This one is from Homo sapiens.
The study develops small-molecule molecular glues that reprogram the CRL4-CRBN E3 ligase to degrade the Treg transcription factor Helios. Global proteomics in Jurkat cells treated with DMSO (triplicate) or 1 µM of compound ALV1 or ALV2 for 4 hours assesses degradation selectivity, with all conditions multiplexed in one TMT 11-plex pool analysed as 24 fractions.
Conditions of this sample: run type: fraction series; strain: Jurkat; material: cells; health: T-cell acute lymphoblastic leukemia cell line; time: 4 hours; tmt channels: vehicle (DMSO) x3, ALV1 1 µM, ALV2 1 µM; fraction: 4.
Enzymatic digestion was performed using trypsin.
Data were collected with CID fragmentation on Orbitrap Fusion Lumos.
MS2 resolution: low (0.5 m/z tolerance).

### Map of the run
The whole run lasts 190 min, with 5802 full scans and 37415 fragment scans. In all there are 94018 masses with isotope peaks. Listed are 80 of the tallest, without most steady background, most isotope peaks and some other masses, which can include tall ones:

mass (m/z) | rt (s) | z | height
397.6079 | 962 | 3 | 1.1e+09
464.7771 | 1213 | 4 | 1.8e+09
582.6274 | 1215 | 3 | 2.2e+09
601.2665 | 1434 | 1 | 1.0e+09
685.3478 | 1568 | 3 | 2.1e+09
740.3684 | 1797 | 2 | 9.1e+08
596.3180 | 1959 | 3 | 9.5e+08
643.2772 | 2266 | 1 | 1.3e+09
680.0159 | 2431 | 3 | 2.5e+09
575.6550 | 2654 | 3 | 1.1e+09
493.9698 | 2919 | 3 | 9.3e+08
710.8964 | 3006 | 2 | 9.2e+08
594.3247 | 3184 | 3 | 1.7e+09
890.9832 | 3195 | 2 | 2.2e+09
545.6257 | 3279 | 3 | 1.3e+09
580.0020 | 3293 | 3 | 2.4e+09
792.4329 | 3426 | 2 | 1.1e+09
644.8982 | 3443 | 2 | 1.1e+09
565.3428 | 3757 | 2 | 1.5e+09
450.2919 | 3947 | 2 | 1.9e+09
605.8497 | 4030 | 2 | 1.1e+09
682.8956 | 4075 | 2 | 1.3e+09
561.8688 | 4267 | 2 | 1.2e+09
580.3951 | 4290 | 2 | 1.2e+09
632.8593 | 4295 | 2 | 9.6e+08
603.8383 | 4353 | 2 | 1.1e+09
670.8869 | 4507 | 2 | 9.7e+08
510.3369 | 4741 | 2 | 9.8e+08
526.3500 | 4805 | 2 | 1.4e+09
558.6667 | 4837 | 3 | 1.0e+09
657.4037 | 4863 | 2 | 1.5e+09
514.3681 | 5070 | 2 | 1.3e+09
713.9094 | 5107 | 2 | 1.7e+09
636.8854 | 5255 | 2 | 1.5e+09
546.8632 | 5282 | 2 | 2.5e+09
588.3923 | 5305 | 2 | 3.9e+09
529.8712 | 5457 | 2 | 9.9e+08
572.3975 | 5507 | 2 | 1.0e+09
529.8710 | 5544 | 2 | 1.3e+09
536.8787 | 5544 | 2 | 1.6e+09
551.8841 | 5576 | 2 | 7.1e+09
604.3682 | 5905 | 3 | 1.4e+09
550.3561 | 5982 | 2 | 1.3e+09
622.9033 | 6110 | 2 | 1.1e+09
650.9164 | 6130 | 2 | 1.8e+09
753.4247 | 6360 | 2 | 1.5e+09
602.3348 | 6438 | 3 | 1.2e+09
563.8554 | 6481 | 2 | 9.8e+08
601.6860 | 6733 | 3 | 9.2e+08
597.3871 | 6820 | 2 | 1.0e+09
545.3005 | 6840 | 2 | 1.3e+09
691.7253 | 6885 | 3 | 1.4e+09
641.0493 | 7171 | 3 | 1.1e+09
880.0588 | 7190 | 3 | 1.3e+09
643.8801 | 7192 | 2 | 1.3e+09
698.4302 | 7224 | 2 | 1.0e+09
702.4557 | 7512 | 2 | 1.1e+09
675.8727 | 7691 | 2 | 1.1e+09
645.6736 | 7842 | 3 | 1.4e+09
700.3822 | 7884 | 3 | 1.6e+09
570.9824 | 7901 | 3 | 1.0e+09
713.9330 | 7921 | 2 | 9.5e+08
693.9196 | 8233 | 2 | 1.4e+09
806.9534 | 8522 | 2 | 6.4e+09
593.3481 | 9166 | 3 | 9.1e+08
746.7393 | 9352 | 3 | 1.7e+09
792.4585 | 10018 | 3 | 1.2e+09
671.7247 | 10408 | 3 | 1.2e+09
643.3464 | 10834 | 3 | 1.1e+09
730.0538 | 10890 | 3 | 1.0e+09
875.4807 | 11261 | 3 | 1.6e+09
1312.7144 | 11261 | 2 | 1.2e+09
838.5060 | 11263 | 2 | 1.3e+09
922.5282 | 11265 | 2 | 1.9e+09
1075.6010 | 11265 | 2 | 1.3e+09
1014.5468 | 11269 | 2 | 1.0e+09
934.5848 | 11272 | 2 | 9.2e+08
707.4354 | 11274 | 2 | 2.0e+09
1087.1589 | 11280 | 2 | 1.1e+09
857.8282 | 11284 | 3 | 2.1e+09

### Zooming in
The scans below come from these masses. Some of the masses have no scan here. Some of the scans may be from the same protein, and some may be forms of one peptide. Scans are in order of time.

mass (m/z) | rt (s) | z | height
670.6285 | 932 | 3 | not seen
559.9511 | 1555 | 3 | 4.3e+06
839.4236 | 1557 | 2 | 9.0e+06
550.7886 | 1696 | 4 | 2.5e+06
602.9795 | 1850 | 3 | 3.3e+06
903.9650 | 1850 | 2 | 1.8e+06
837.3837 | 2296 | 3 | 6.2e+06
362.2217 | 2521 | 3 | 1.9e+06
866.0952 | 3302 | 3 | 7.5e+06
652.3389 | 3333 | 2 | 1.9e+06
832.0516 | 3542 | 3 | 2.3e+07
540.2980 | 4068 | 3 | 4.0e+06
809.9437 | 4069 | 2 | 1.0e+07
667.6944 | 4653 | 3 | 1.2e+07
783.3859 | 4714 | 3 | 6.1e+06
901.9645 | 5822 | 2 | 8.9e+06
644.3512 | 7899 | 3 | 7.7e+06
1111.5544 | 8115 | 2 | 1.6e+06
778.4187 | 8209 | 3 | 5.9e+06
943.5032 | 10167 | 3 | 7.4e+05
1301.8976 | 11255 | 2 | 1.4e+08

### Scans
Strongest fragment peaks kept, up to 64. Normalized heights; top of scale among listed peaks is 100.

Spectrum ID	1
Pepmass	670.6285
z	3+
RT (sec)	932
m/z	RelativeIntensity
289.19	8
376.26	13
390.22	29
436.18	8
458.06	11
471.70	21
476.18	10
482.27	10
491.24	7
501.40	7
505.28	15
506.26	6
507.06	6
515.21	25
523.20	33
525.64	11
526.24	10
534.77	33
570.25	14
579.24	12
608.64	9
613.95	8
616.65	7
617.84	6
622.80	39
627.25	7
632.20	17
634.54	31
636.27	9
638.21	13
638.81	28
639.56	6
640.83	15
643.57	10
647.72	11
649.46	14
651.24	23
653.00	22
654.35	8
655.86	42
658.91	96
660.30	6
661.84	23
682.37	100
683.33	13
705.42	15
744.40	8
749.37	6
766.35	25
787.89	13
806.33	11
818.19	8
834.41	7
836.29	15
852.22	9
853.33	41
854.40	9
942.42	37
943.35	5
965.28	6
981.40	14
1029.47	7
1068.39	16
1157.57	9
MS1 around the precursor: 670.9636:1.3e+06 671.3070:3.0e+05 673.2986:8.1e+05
Candidate: [+229.1629]-DSSYPYSQSDQSM[+15.9949]NR
Confidence in the match: 0.99
Protein: BAG family molecular chaperone regulator 4 (BAG4, O95429)
Assignments: y2 289.19; y3 436.18; y4 523.20; y5 651.24; y6 766.35; y7 853.33; y8 981.40; y9 1068.39; y9^2 534.77; b4 682.37; b6 942.42; b7 1029.47; b7^2 515.21; b8 1157.57; b8^2 579.24; b9^2 622.80; b11^2 744.40; b12^2 787.89; y7-17 836.29; y8-18^2 482.27; y11-18^2 655.86; b8-18^2 570.25; b9-18^2 613.95; a4 654.35; b4+i 683.33; y7+i 854.40; b6+i 943.35

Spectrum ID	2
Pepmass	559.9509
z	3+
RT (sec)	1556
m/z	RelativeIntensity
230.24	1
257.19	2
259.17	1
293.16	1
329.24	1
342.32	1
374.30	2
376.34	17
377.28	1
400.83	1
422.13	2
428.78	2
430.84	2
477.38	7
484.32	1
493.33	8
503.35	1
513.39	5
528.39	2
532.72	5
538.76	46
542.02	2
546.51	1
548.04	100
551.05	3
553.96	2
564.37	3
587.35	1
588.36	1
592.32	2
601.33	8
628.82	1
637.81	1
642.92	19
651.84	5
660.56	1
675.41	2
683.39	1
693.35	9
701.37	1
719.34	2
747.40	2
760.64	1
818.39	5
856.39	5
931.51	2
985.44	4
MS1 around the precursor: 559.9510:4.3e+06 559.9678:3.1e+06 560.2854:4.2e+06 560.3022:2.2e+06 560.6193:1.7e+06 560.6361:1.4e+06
Candidate: [+229.1629]-NGYEYEESTK[+229.1629]
Confidence in the match: 0.99
Protein: WD repeat and HMG-box DNA-binding protein 1 (WDHD1, O75717)
Assignments: y1 376.34; y2 477.38; b5 856.39; b8^2 601.33; b9^2 651.84; b8-18^2 592.32; b9-18^2 642.92; y6^2 or b6^2 493.33; b4 or y4 693.35; y1+i 377.28

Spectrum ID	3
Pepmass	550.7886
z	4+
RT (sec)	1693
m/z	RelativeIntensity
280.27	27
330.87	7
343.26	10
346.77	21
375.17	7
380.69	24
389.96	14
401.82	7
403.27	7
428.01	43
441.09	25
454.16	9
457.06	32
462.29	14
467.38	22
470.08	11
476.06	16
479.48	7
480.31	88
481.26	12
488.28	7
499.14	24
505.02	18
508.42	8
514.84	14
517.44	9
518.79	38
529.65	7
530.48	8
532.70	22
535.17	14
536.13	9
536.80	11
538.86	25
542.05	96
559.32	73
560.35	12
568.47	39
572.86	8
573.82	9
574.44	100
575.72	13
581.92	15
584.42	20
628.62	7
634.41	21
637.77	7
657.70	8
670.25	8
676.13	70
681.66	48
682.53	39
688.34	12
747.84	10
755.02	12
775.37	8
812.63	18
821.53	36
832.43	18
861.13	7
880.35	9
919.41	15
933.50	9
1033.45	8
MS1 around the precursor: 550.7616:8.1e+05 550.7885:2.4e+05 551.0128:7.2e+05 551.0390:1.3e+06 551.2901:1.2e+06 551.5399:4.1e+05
Candidate: [+229.1629]-IHPDLQPHNSGSEPSLSR
Confidence in the match: 0.99
Protein: Serine/threonine-protein kinase Nek4 (NEK4, P51957)
Assignments: y3 375.17; y4 462.29; y5 559.32; y6 688.34; y7 775.37; y8 832.43; y9 919.41; y10 1033.45; y10^2 517.44; y12^2 634.41; y14^2 755.02; y15^3 542.05; y16^3 574.44; b1 343.26; b2 480.31; b4^2 346.77; b5^2 403.27; b6 933.50; b6^2 467.38; b8^2 584.42; b9^3 428.01; b10^3 457.06; b13^2 821.53; y5^2 or b3-18^2 280.27; b17^3 or b10-18^2 676.13; y15^2 or b13-18^2 812.63; b2+i 481.26; y5+i 560.35

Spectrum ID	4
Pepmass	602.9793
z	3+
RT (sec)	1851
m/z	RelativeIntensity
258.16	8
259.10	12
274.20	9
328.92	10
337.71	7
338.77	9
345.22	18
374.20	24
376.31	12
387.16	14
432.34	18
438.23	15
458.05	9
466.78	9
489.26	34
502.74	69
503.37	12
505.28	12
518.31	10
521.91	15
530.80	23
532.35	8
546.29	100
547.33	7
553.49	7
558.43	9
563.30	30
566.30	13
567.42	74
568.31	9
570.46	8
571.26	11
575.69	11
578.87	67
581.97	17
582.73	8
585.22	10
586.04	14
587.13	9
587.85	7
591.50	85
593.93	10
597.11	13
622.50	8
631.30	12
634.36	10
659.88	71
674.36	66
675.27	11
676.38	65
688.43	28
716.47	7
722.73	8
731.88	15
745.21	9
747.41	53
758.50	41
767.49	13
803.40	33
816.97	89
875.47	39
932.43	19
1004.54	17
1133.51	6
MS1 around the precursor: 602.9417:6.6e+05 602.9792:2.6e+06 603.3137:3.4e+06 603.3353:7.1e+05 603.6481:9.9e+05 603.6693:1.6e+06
Candidate: [+229.1629]-M[+15.9949]SVLAQEEQGGSAVR
Confidence in the match: 0.99
Protein: Negative elongation factor C/D (NELFCD, Q8IXH7)
Assignments: y2 274.20; y3 345.22; y4 432.34; y5 489.26; y6 546.29; y7 674.36; y7^2 337.71; y8 803.40; y9 932.43; y9^2 466.78; y10^2 530.80; y11^2 566.30; b3 563.30; b4 676.38; b5 747.41; b6 875.47; b7 1004.54; b7^2 502.74; b8 1133.51; b8^2 567.42; b9^2 631.30; b10^2 659.88; b11^2 688.43; b12^2 731.88; b13^2 767.49; b14^2 816.97; y10-18^2 521.91; b8-18^2 558.43; b9-18^2 622.50; b12-18^2 722.73; b13-18^2 758.50; precursor-18^3 597.11; y6+i 547.33; y7+i 675.27

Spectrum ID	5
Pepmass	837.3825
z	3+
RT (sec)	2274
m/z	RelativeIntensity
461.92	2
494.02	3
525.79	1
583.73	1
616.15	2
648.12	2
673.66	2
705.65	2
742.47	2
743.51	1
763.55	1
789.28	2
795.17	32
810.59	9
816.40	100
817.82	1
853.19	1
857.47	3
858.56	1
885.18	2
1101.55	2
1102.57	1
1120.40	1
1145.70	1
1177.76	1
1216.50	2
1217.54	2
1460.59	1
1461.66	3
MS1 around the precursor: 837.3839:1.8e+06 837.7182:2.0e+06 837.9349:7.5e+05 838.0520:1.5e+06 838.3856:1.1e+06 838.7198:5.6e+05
Candidate: [+229.1629]-GIINDDEDDEDLM[+15.9949]M[+15.9949]ASGRPR
Confidence in the match: 0.90
Protein: WD repeat and HMG-box DNA-binding protein 1 (WDHD1, O75717)
Assignments: y11^2 648.12; y12^2 705.65; b5 742.47; b6 857.47; b8 1101.55; b10^2 673.66; b11 1460.59; b5+i 743.51; b6+i 858.56; b8+i 1102.57

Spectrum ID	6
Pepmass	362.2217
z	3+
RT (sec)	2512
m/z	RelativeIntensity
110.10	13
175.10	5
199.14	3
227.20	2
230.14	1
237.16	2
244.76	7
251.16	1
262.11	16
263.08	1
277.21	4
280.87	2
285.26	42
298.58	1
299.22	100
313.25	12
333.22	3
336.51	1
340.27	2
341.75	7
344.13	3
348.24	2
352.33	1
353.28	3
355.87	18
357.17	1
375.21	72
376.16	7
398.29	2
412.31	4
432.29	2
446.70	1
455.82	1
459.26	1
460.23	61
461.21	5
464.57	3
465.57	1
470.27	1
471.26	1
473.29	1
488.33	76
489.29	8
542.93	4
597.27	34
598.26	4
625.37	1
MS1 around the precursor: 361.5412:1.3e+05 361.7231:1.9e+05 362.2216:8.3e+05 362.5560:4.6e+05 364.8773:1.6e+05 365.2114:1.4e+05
Candidate: [+229.1629]-MVHLLSR
Confidence in the match: 0.99
Protein: Negative elongation factor C/D (NELFCD, Q8IXH7)
Assignments: y1 175.10; y2 262.11; y3 375.21; y4 488.33; y4^2 244.76; y5 625.37; y5^2 313.25; b2 460.23; b3 597.27; b3^2 299.22; b4^2 355.87; b5^2 412.31; a1 333.22; a2 432.29; Imm-H 110.10; y3+i 376.16; b2+i 461.21; y4+i 489.29; b3+i 598.26

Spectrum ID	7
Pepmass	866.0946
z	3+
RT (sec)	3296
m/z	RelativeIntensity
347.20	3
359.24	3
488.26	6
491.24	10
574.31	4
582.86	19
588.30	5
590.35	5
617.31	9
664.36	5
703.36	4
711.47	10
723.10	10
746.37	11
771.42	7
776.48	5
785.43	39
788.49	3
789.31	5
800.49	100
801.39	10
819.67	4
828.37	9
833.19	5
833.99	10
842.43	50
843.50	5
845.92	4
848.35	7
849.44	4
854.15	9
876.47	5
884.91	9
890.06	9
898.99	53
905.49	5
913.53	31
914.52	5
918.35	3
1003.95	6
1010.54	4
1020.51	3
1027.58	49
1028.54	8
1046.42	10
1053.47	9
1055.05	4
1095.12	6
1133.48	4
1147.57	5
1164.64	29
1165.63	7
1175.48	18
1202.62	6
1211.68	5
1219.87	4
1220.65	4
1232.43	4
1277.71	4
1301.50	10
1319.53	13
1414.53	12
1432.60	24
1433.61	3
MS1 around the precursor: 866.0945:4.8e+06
Candidate: [+229.1629]-EEEEDGQEGSIHNLPLVTSQR
Confidence in the match: 0.99
Protein: WD repeat and HMG-box DNA-binding protein 1 (WDHD1, O75717)
Assignments: y4 491.24; y5 590.35; y6 703.36; y7 800.49; y8 913.53; y9 1027.58; y10 1164.64; y10^2 582.86; y11 1277.71; y13^2 711.47; y19^2 1055.05; b1 359.24; b2 488.26; b3 617.31; b4 746.37; b6 918.35; b7 1046.42; b8 1175.48; b9 1232.43; b10 1319.53; b11 1432.60; b12^2 785.43; b13^2 842.43; b14^2 898.99; b16^2 1003.95; b17^2 1053.47; b20^2 1211.68; y9-17 1010.54; b10-18 1301.50; b11-18 1414.53; b14-18^2 890.06; b18-18^2 1095.12; b20-18^2 1202.62; y7+i 801.39; y8+i 914.52; y9+i 1028.54; y10+i 1165.63; b11+i 1433.61

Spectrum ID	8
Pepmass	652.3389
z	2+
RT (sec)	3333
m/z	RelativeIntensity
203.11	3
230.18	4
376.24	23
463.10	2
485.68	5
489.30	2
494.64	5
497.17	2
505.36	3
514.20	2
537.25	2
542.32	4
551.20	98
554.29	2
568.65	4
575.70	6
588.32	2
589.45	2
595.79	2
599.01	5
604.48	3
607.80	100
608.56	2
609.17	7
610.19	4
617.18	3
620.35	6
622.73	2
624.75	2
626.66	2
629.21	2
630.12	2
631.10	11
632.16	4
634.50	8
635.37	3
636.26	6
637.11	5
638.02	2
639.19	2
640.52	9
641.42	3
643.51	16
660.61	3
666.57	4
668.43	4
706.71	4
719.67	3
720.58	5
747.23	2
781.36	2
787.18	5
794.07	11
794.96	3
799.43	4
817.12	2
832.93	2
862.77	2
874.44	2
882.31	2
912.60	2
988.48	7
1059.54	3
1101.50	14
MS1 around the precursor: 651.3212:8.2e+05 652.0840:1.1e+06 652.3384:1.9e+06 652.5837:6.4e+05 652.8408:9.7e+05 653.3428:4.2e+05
Candidate: [+229.1629]-GDADQASNILA
Confidence in the match: 0.85
Other possibilities: another sequence or form (confidence 0.15)
Protein: Matrin-3 (MATR3, P43243)
Assignments: y2 203.11; b7 874.44; b8 988.48; b9 1101.50; precursor-18^2 643.51

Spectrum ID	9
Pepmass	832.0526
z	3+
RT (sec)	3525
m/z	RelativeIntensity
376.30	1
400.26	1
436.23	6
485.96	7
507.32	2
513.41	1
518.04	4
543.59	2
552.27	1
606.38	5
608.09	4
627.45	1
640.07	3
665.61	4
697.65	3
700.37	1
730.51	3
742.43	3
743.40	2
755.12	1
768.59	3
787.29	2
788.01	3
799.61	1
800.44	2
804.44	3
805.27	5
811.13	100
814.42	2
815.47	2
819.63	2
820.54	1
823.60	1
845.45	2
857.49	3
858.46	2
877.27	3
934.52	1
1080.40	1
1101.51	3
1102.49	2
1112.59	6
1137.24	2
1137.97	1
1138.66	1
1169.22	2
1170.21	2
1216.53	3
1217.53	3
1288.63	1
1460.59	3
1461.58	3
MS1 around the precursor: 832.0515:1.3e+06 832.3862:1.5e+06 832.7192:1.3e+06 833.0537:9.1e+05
Candidate: [+229.1629]-GIINDDEDDEDLM[+15.9949]MASGRPR
Confidence in the match: 0.45
Other possibilities: [+229.1629]-GIINDDEDDEDLMM[+15.9949]ASGRPR (confidence 0.45)
Too few site-determining ions to place the modification firmly.
Protein: WD repeat and HMG-box DNA-binding protein 1 (WDHD1, O75717)
Assignments (first sequence): y11^2 640.07; y14^2 819.63; b5 742.43; b6 857.49; b8 1101.51; b9 1216.53; b11 1460.59; b12^2 787.29; b5+i 743.40; b6+i 858.46; b8+i 1102.49

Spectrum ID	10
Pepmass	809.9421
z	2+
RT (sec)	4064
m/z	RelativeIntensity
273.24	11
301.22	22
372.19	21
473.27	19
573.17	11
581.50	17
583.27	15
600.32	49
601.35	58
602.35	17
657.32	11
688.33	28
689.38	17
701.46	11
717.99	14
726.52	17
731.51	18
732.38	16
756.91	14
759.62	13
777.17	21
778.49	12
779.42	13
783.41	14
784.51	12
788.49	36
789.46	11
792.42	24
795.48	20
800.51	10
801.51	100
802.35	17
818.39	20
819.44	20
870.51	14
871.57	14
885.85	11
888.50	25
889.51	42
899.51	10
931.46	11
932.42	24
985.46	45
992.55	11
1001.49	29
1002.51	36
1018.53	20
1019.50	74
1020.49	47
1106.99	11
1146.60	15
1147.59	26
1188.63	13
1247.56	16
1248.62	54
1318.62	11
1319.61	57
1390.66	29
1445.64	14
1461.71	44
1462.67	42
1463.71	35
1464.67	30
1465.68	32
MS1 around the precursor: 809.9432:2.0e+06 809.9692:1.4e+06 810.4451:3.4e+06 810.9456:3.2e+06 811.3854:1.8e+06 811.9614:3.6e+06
Candidate: [+229.1629]-AATQSLSMPASLGR
Confidence in the match: 0.99
Protein: Matrin-3 (MATR3, P43243)
Assignments: y6 600.32; y7 731.51; y8 818.39; y9 931.46; y10 1018.53; y11 1146.60; y12 1247.56; y13 1318.62; b1 301.22; b2 372.19; b3 473.27; b4 601.35; b5 688.33; b7 888.50; b8 1019.50; b6-18 783.41; b7-18 870.51; b8-17 1002.51; a1 273.24; y6-17 or b4-18 583.27; b8-18 or y10-17 1001.49; b4+i 602.35; b8+i 1020.49

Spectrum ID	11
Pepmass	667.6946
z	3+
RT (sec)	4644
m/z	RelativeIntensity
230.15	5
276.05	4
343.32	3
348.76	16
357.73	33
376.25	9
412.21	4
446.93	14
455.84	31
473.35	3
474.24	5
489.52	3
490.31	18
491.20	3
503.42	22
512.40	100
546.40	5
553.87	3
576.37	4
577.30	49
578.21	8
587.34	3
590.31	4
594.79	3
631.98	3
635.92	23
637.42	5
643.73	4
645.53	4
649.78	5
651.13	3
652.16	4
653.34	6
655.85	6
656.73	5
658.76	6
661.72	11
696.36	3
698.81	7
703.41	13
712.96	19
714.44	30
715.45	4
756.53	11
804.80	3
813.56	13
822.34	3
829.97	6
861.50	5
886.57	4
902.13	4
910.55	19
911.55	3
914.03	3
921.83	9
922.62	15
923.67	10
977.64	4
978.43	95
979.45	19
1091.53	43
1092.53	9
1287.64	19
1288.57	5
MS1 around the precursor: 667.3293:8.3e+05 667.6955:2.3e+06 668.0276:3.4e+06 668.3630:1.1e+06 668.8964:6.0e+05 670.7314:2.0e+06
Candidate: [+229.1629]-LC[+57.0215]SIC[+57.0215]DLPVHSNK[+229.1629]
Confidence in the match: 0.99
Protein: Matrin-3 (MATR3, P43243)
Assignments: y1 376.25; y2 490.31; y3 577.30; y4 714.44; y4^2 357.73; y6 910.55; y6^2 455.84; y7^2 512.40; y9^2 649.78; y12^2 829.97; b1 343.32; b3 590.31; b4 703.41; b6 978.43; b7 1091.53; b7^2 546.40; b8^2 594.79; b9 1287.64; b10^2 712.96; b11^2 756.53; y2-17 473.35; y4-18 696.36; y6-18^2 446.93; b2 or y7-18^2 503.42; y5 or b12^2 813.56; precursor-18^3 661.72; y2+i 491.20; y3+i 578.21; y4+i 715.45; y6+i 911.55; b6+i 979.45; b7+i 1092.53; b9+i 1288.57

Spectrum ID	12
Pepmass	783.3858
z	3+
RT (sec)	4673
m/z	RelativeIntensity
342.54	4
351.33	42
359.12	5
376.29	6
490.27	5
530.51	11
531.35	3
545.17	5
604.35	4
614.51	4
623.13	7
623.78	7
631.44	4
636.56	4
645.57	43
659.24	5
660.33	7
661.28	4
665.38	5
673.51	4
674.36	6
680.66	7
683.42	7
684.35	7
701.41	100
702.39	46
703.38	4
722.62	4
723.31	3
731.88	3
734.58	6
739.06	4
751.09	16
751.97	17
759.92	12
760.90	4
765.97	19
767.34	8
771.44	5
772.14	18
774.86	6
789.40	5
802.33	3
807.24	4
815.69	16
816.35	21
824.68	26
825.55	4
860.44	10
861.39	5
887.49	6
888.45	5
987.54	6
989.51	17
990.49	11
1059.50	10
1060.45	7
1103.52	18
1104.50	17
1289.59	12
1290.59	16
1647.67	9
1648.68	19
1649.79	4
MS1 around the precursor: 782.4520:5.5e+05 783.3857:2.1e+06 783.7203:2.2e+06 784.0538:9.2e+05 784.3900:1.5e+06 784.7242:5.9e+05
Candidate: [+229.1629]-SLTEEAENWGDGEPNNK[+229.1629]
Confidence in the match: 0.99
Protein: L-selectin (SELL, P14151)
Assignments: y1 376.29; y2 490.27; y3 604.35; y4 701.41; y4^2 351.33; y6 887.49; y8 1059.50; y8^2 530.51; y9^2 623.78; b3 531.35; b4 660.33; b5 789.40; b6 860.44; b7 989.51; b8 1103.52; b9 1289.59; b9^2 645.57; b12^2 759.92; b13 1647.67; b13^2 824.68; y4-18 683.42; y4-17 684.35; b12-18^2 751.09; y4+i 702.39; b6+i 861.39; b7+i 990.49; y8+i 1060.45

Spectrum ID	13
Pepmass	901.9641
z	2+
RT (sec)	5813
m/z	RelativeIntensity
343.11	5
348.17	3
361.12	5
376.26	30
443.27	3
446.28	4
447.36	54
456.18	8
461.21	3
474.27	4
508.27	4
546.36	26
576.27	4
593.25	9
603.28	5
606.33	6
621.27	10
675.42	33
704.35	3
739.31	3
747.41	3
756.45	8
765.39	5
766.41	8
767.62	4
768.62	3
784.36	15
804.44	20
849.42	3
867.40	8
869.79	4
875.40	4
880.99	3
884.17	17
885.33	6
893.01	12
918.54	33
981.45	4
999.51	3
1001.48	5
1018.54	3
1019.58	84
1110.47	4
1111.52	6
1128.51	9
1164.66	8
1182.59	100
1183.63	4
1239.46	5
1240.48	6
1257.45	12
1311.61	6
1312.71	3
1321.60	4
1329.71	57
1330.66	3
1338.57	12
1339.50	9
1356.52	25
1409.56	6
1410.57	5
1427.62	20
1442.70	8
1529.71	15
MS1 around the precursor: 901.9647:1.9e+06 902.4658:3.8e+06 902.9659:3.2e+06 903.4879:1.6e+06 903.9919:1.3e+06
Candidate: LC[+57.0215]SLFYTNEEVAK[+229.1629]
Confidence in the match: 0.99
Protein: Matrin-3 (MATR3, P43243)
Assignments: y1 376.26; y2 447.36; y3 546.36; y4 675.42; y5 804.44; y6 918.54; y7 1019.58; y8 1182.59; y9 1329.71; y10 1442.70; y11 1529.71; y11^2 765.39; b3 361.12; b4 474.27; b5 621.27; b6 784.36; b8 999.51; b9 1128.51; b10 1257.45; b11 1356.52; b12 1427.62; y7-18 1001.48; y8-18 1164.66; y9-18 1311.61; b3-18 343.11; b4-18 456.18; b5-18 603.28; b6-18 766.41; b7-18 867.40; b8-18 981.45; b9-18 1110.47; b9-17 1111.52; b10-18 1239.46; b10-17 1240.48; b11-18 1338.57; b12-18 1409.56; a4 446.28; a5 593.25; precursor-18^2 893.01; y8+i 1183.63; y9+i 1330.66; b11-18+i 1339.50

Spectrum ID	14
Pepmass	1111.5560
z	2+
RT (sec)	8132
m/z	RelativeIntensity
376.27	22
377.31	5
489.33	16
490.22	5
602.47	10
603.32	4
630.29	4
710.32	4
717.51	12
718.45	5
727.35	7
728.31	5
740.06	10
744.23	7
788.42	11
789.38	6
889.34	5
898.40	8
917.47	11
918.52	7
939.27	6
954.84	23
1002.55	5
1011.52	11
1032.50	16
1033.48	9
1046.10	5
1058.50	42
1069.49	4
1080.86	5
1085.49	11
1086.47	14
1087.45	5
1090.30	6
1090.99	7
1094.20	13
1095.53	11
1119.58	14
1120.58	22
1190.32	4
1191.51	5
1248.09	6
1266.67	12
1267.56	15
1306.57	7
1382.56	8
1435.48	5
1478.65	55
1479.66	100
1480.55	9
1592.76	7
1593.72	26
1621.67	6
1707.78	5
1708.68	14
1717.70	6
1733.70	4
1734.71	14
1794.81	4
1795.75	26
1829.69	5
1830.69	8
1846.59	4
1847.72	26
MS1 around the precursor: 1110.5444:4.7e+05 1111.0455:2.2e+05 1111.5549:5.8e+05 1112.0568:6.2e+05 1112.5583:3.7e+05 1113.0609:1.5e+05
Candidate: SNILSDNPDFSDEADIIK[+229.1629]
Confidence in the match: 0.99
Protein: WD repeat and HMG-box DNA-binding protein 1 (WDHD1, O75717)
Assignments: y1 376.27; y2 489.33; y3 602.47; y4 717.51; y5 788.42; y6 917.47; y7 1032.50; y8 1119.58; y9 1266.67; y11 1478.65; y11^2 740.06; y12 1592.76; y13 1707.78; y14 1794.81; y15^2 954.84; y16^2 1011.52; b6 630.29; b7 744.23; b16 1733.70; b7-17 727.35; b9-17 939.27; b10-18 1085.49; b10-17 1086.47; b17-17 1829.69; y1+i 377.31; y2+i 490.22; y3+i 603.32; y4+i 718.45; y5+i 789.38; y6+i 918.52; y7+i 1033.48; b10-17+i 1087.45

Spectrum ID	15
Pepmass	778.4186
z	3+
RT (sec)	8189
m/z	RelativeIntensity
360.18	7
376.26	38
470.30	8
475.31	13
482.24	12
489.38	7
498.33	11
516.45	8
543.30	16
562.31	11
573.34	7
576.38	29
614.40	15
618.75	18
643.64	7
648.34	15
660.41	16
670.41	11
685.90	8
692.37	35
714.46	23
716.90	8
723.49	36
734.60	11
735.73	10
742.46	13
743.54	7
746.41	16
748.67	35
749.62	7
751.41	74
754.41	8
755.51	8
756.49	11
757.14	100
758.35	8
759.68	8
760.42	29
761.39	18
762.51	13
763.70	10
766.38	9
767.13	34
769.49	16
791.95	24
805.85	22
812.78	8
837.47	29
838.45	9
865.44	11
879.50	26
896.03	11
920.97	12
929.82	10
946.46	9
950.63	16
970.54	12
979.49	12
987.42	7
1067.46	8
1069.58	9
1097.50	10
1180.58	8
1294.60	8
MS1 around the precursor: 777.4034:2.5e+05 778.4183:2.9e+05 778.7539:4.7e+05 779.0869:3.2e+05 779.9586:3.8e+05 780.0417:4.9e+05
Candidate: [+229.1629]-LAEAHPDC[+57.0215]LM[+15.9949]LNFTVK[+229.1629]
Confidence in the match: 0.99
Protein: Negative elongation factor C/D (NELFCD, Q8IXH7)
Assignments: y1 376.26; y2 475.31; y3 576.38; y4 723.49; y5 837.47; y6 950.63; y7 1097.50; y9^2 685.90; y11^2 791.95; y13^2 896.03; b3 543.30; b4 614.40; b5 751.41; b7^2 482.24; b8^2 562.31; b9^2 618.75; b10^2 692.37; b11^2 748.67; b12^2 805.85; b13^2 879.50; b14^2 929.82; b15^2 979.49; b14-18^2 920.97; b15-18^2 970.54; y5+i 838.45

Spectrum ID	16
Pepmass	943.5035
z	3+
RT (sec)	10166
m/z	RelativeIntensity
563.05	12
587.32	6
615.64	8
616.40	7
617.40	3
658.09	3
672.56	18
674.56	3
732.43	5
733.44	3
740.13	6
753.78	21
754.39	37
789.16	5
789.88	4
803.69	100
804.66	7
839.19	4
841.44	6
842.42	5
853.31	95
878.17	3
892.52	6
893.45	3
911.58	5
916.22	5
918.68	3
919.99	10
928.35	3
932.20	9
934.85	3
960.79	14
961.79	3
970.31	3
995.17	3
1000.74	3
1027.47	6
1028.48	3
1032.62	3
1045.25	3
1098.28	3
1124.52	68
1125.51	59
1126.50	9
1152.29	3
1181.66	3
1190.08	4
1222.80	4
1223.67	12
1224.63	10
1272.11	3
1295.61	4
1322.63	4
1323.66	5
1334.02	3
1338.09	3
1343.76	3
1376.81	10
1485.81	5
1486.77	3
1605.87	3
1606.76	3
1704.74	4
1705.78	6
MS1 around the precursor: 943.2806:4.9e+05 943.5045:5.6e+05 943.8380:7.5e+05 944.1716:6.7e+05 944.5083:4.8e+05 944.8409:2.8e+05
Candidate: [+229.1629]-NFRPQQTEIYVVPGETALAFYR
Confidence in the match: 0.90
Protein: Cytochrome c oxidase assembly protein COX11, mitochondrial (COX11, Q9Y6N1)
Assignments: y7 841.44; y9 1027.47; y10 1124.52; y10^2 563.05; y11 1223.67; y12 1322.63; y13 1485.81; b8^2 615.64; b9 1343.76; b9^2 672.56; b10^2 754.39; b11 1605.87; b11^2 803.69; b12 1704.74; b12^2 853.31; b16^2 1045.25; y9+i 1028.48; y10+i 1125.51; y11+i 1224.63; y13+i 1486.77; b11+i 1606.76

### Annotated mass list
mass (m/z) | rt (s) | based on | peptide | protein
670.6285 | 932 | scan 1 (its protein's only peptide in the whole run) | [+229.1629]-DSSYPYSQSDQSM[+15.9949]NR | BAG4 (rests on one peptide)
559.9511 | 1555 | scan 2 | [+229.1629]-NGYEYEESTK[+229.1629] | WDHD1
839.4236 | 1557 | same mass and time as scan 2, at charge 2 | [+229.1629]-NGYEYEESTK[+229.1629] | WDHD1
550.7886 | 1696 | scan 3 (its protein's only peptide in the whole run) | [+229.1629]-IHPDLQPHNSGSEPSLSR | NEK4 (rests on one peptide)
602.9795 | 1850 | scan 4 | [+229.1629]-M[+15.9949]SVLAQEEQGGSAVR | NELFCD
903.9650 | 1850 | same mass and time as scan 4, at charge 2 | [+229.1629]-M[+15.9949]SVLAQEEQGGSAVR | NELFCD
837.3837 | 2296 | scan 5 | [+229.1629]-GIINDDEDDEDLM[+15.9949]M[+15.9949]ASGRPR | WDHD1
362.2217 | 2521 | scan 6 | [+229.1629]-MVHLLSR | NELFCD
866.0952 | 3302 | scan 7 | [+229.1629]-EEEEDGQEGSIHNLPLVTSQR | WDHD1
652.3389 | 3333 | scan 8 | [+229.1629]-GDADQASNILA | MATR3
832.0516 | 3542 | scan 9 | [+229.1629]-GIINDDEDDEDLM[+15.9949]MASGRPR (site uncertain) | WDHD1
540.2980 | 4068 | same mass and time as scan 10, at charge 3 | [+229.1629]-AATQSLSMPASLGR | MATR3
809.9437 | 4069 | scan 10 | [+229.1629]-AATQSLSMPASLGR | MATR3
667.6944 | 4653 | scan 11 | [+229.1629]-LC[+57.0215]SIC[+57.0215]DLPVHSNK[+229.1629] | MATR3
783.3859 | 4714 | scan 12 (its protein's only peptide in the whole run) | [+229.1629]-SLTEEAENWGDGEPNNK[+229.1629] | SELL (rests on one peptide)
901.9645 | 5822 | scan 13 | LC[+57.0215]SLFYTNEEVAK[+229.1629] | MATR3
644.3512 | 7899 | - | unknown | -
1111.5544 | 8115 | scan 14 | SNILSDNPDFSDEADIIK[+229.1629] | WDHD1
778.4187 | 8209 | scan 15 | [+229.1629]-LAEAHPDC[+57.0215]LM[+15.9949]LNFTVK[+229.1629] | NELFCD
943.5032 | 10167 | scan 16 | [+229.1629]-NFRPQQTEIYVVPGETALAFYR | COX11
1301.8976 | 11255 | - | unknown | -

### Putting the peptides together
- Scans 2, 5, 7, 9 and 14: 4 peptides of WD repeat and HMG-box DNA-binding protein 1 (WDHD1, O75717). These scans cover residues 352-371, 398-418, 745-754 and 1031-1048 of its 1129 residues.
- Scans 4, 6 and 15: 3 peptides of Negative elongation factor C/D (NELFCD, Q8IXH7). These scans cover residues 162-177, 245-259 and 500-506 of its 590 residues.
- Scans 8, 10, 11 and 13: 4 peptides of Matrin-3 (MATR3, P43243). These scans cover residues 31-44, 103-113, 292-304 and 805-817 of its 847 residues.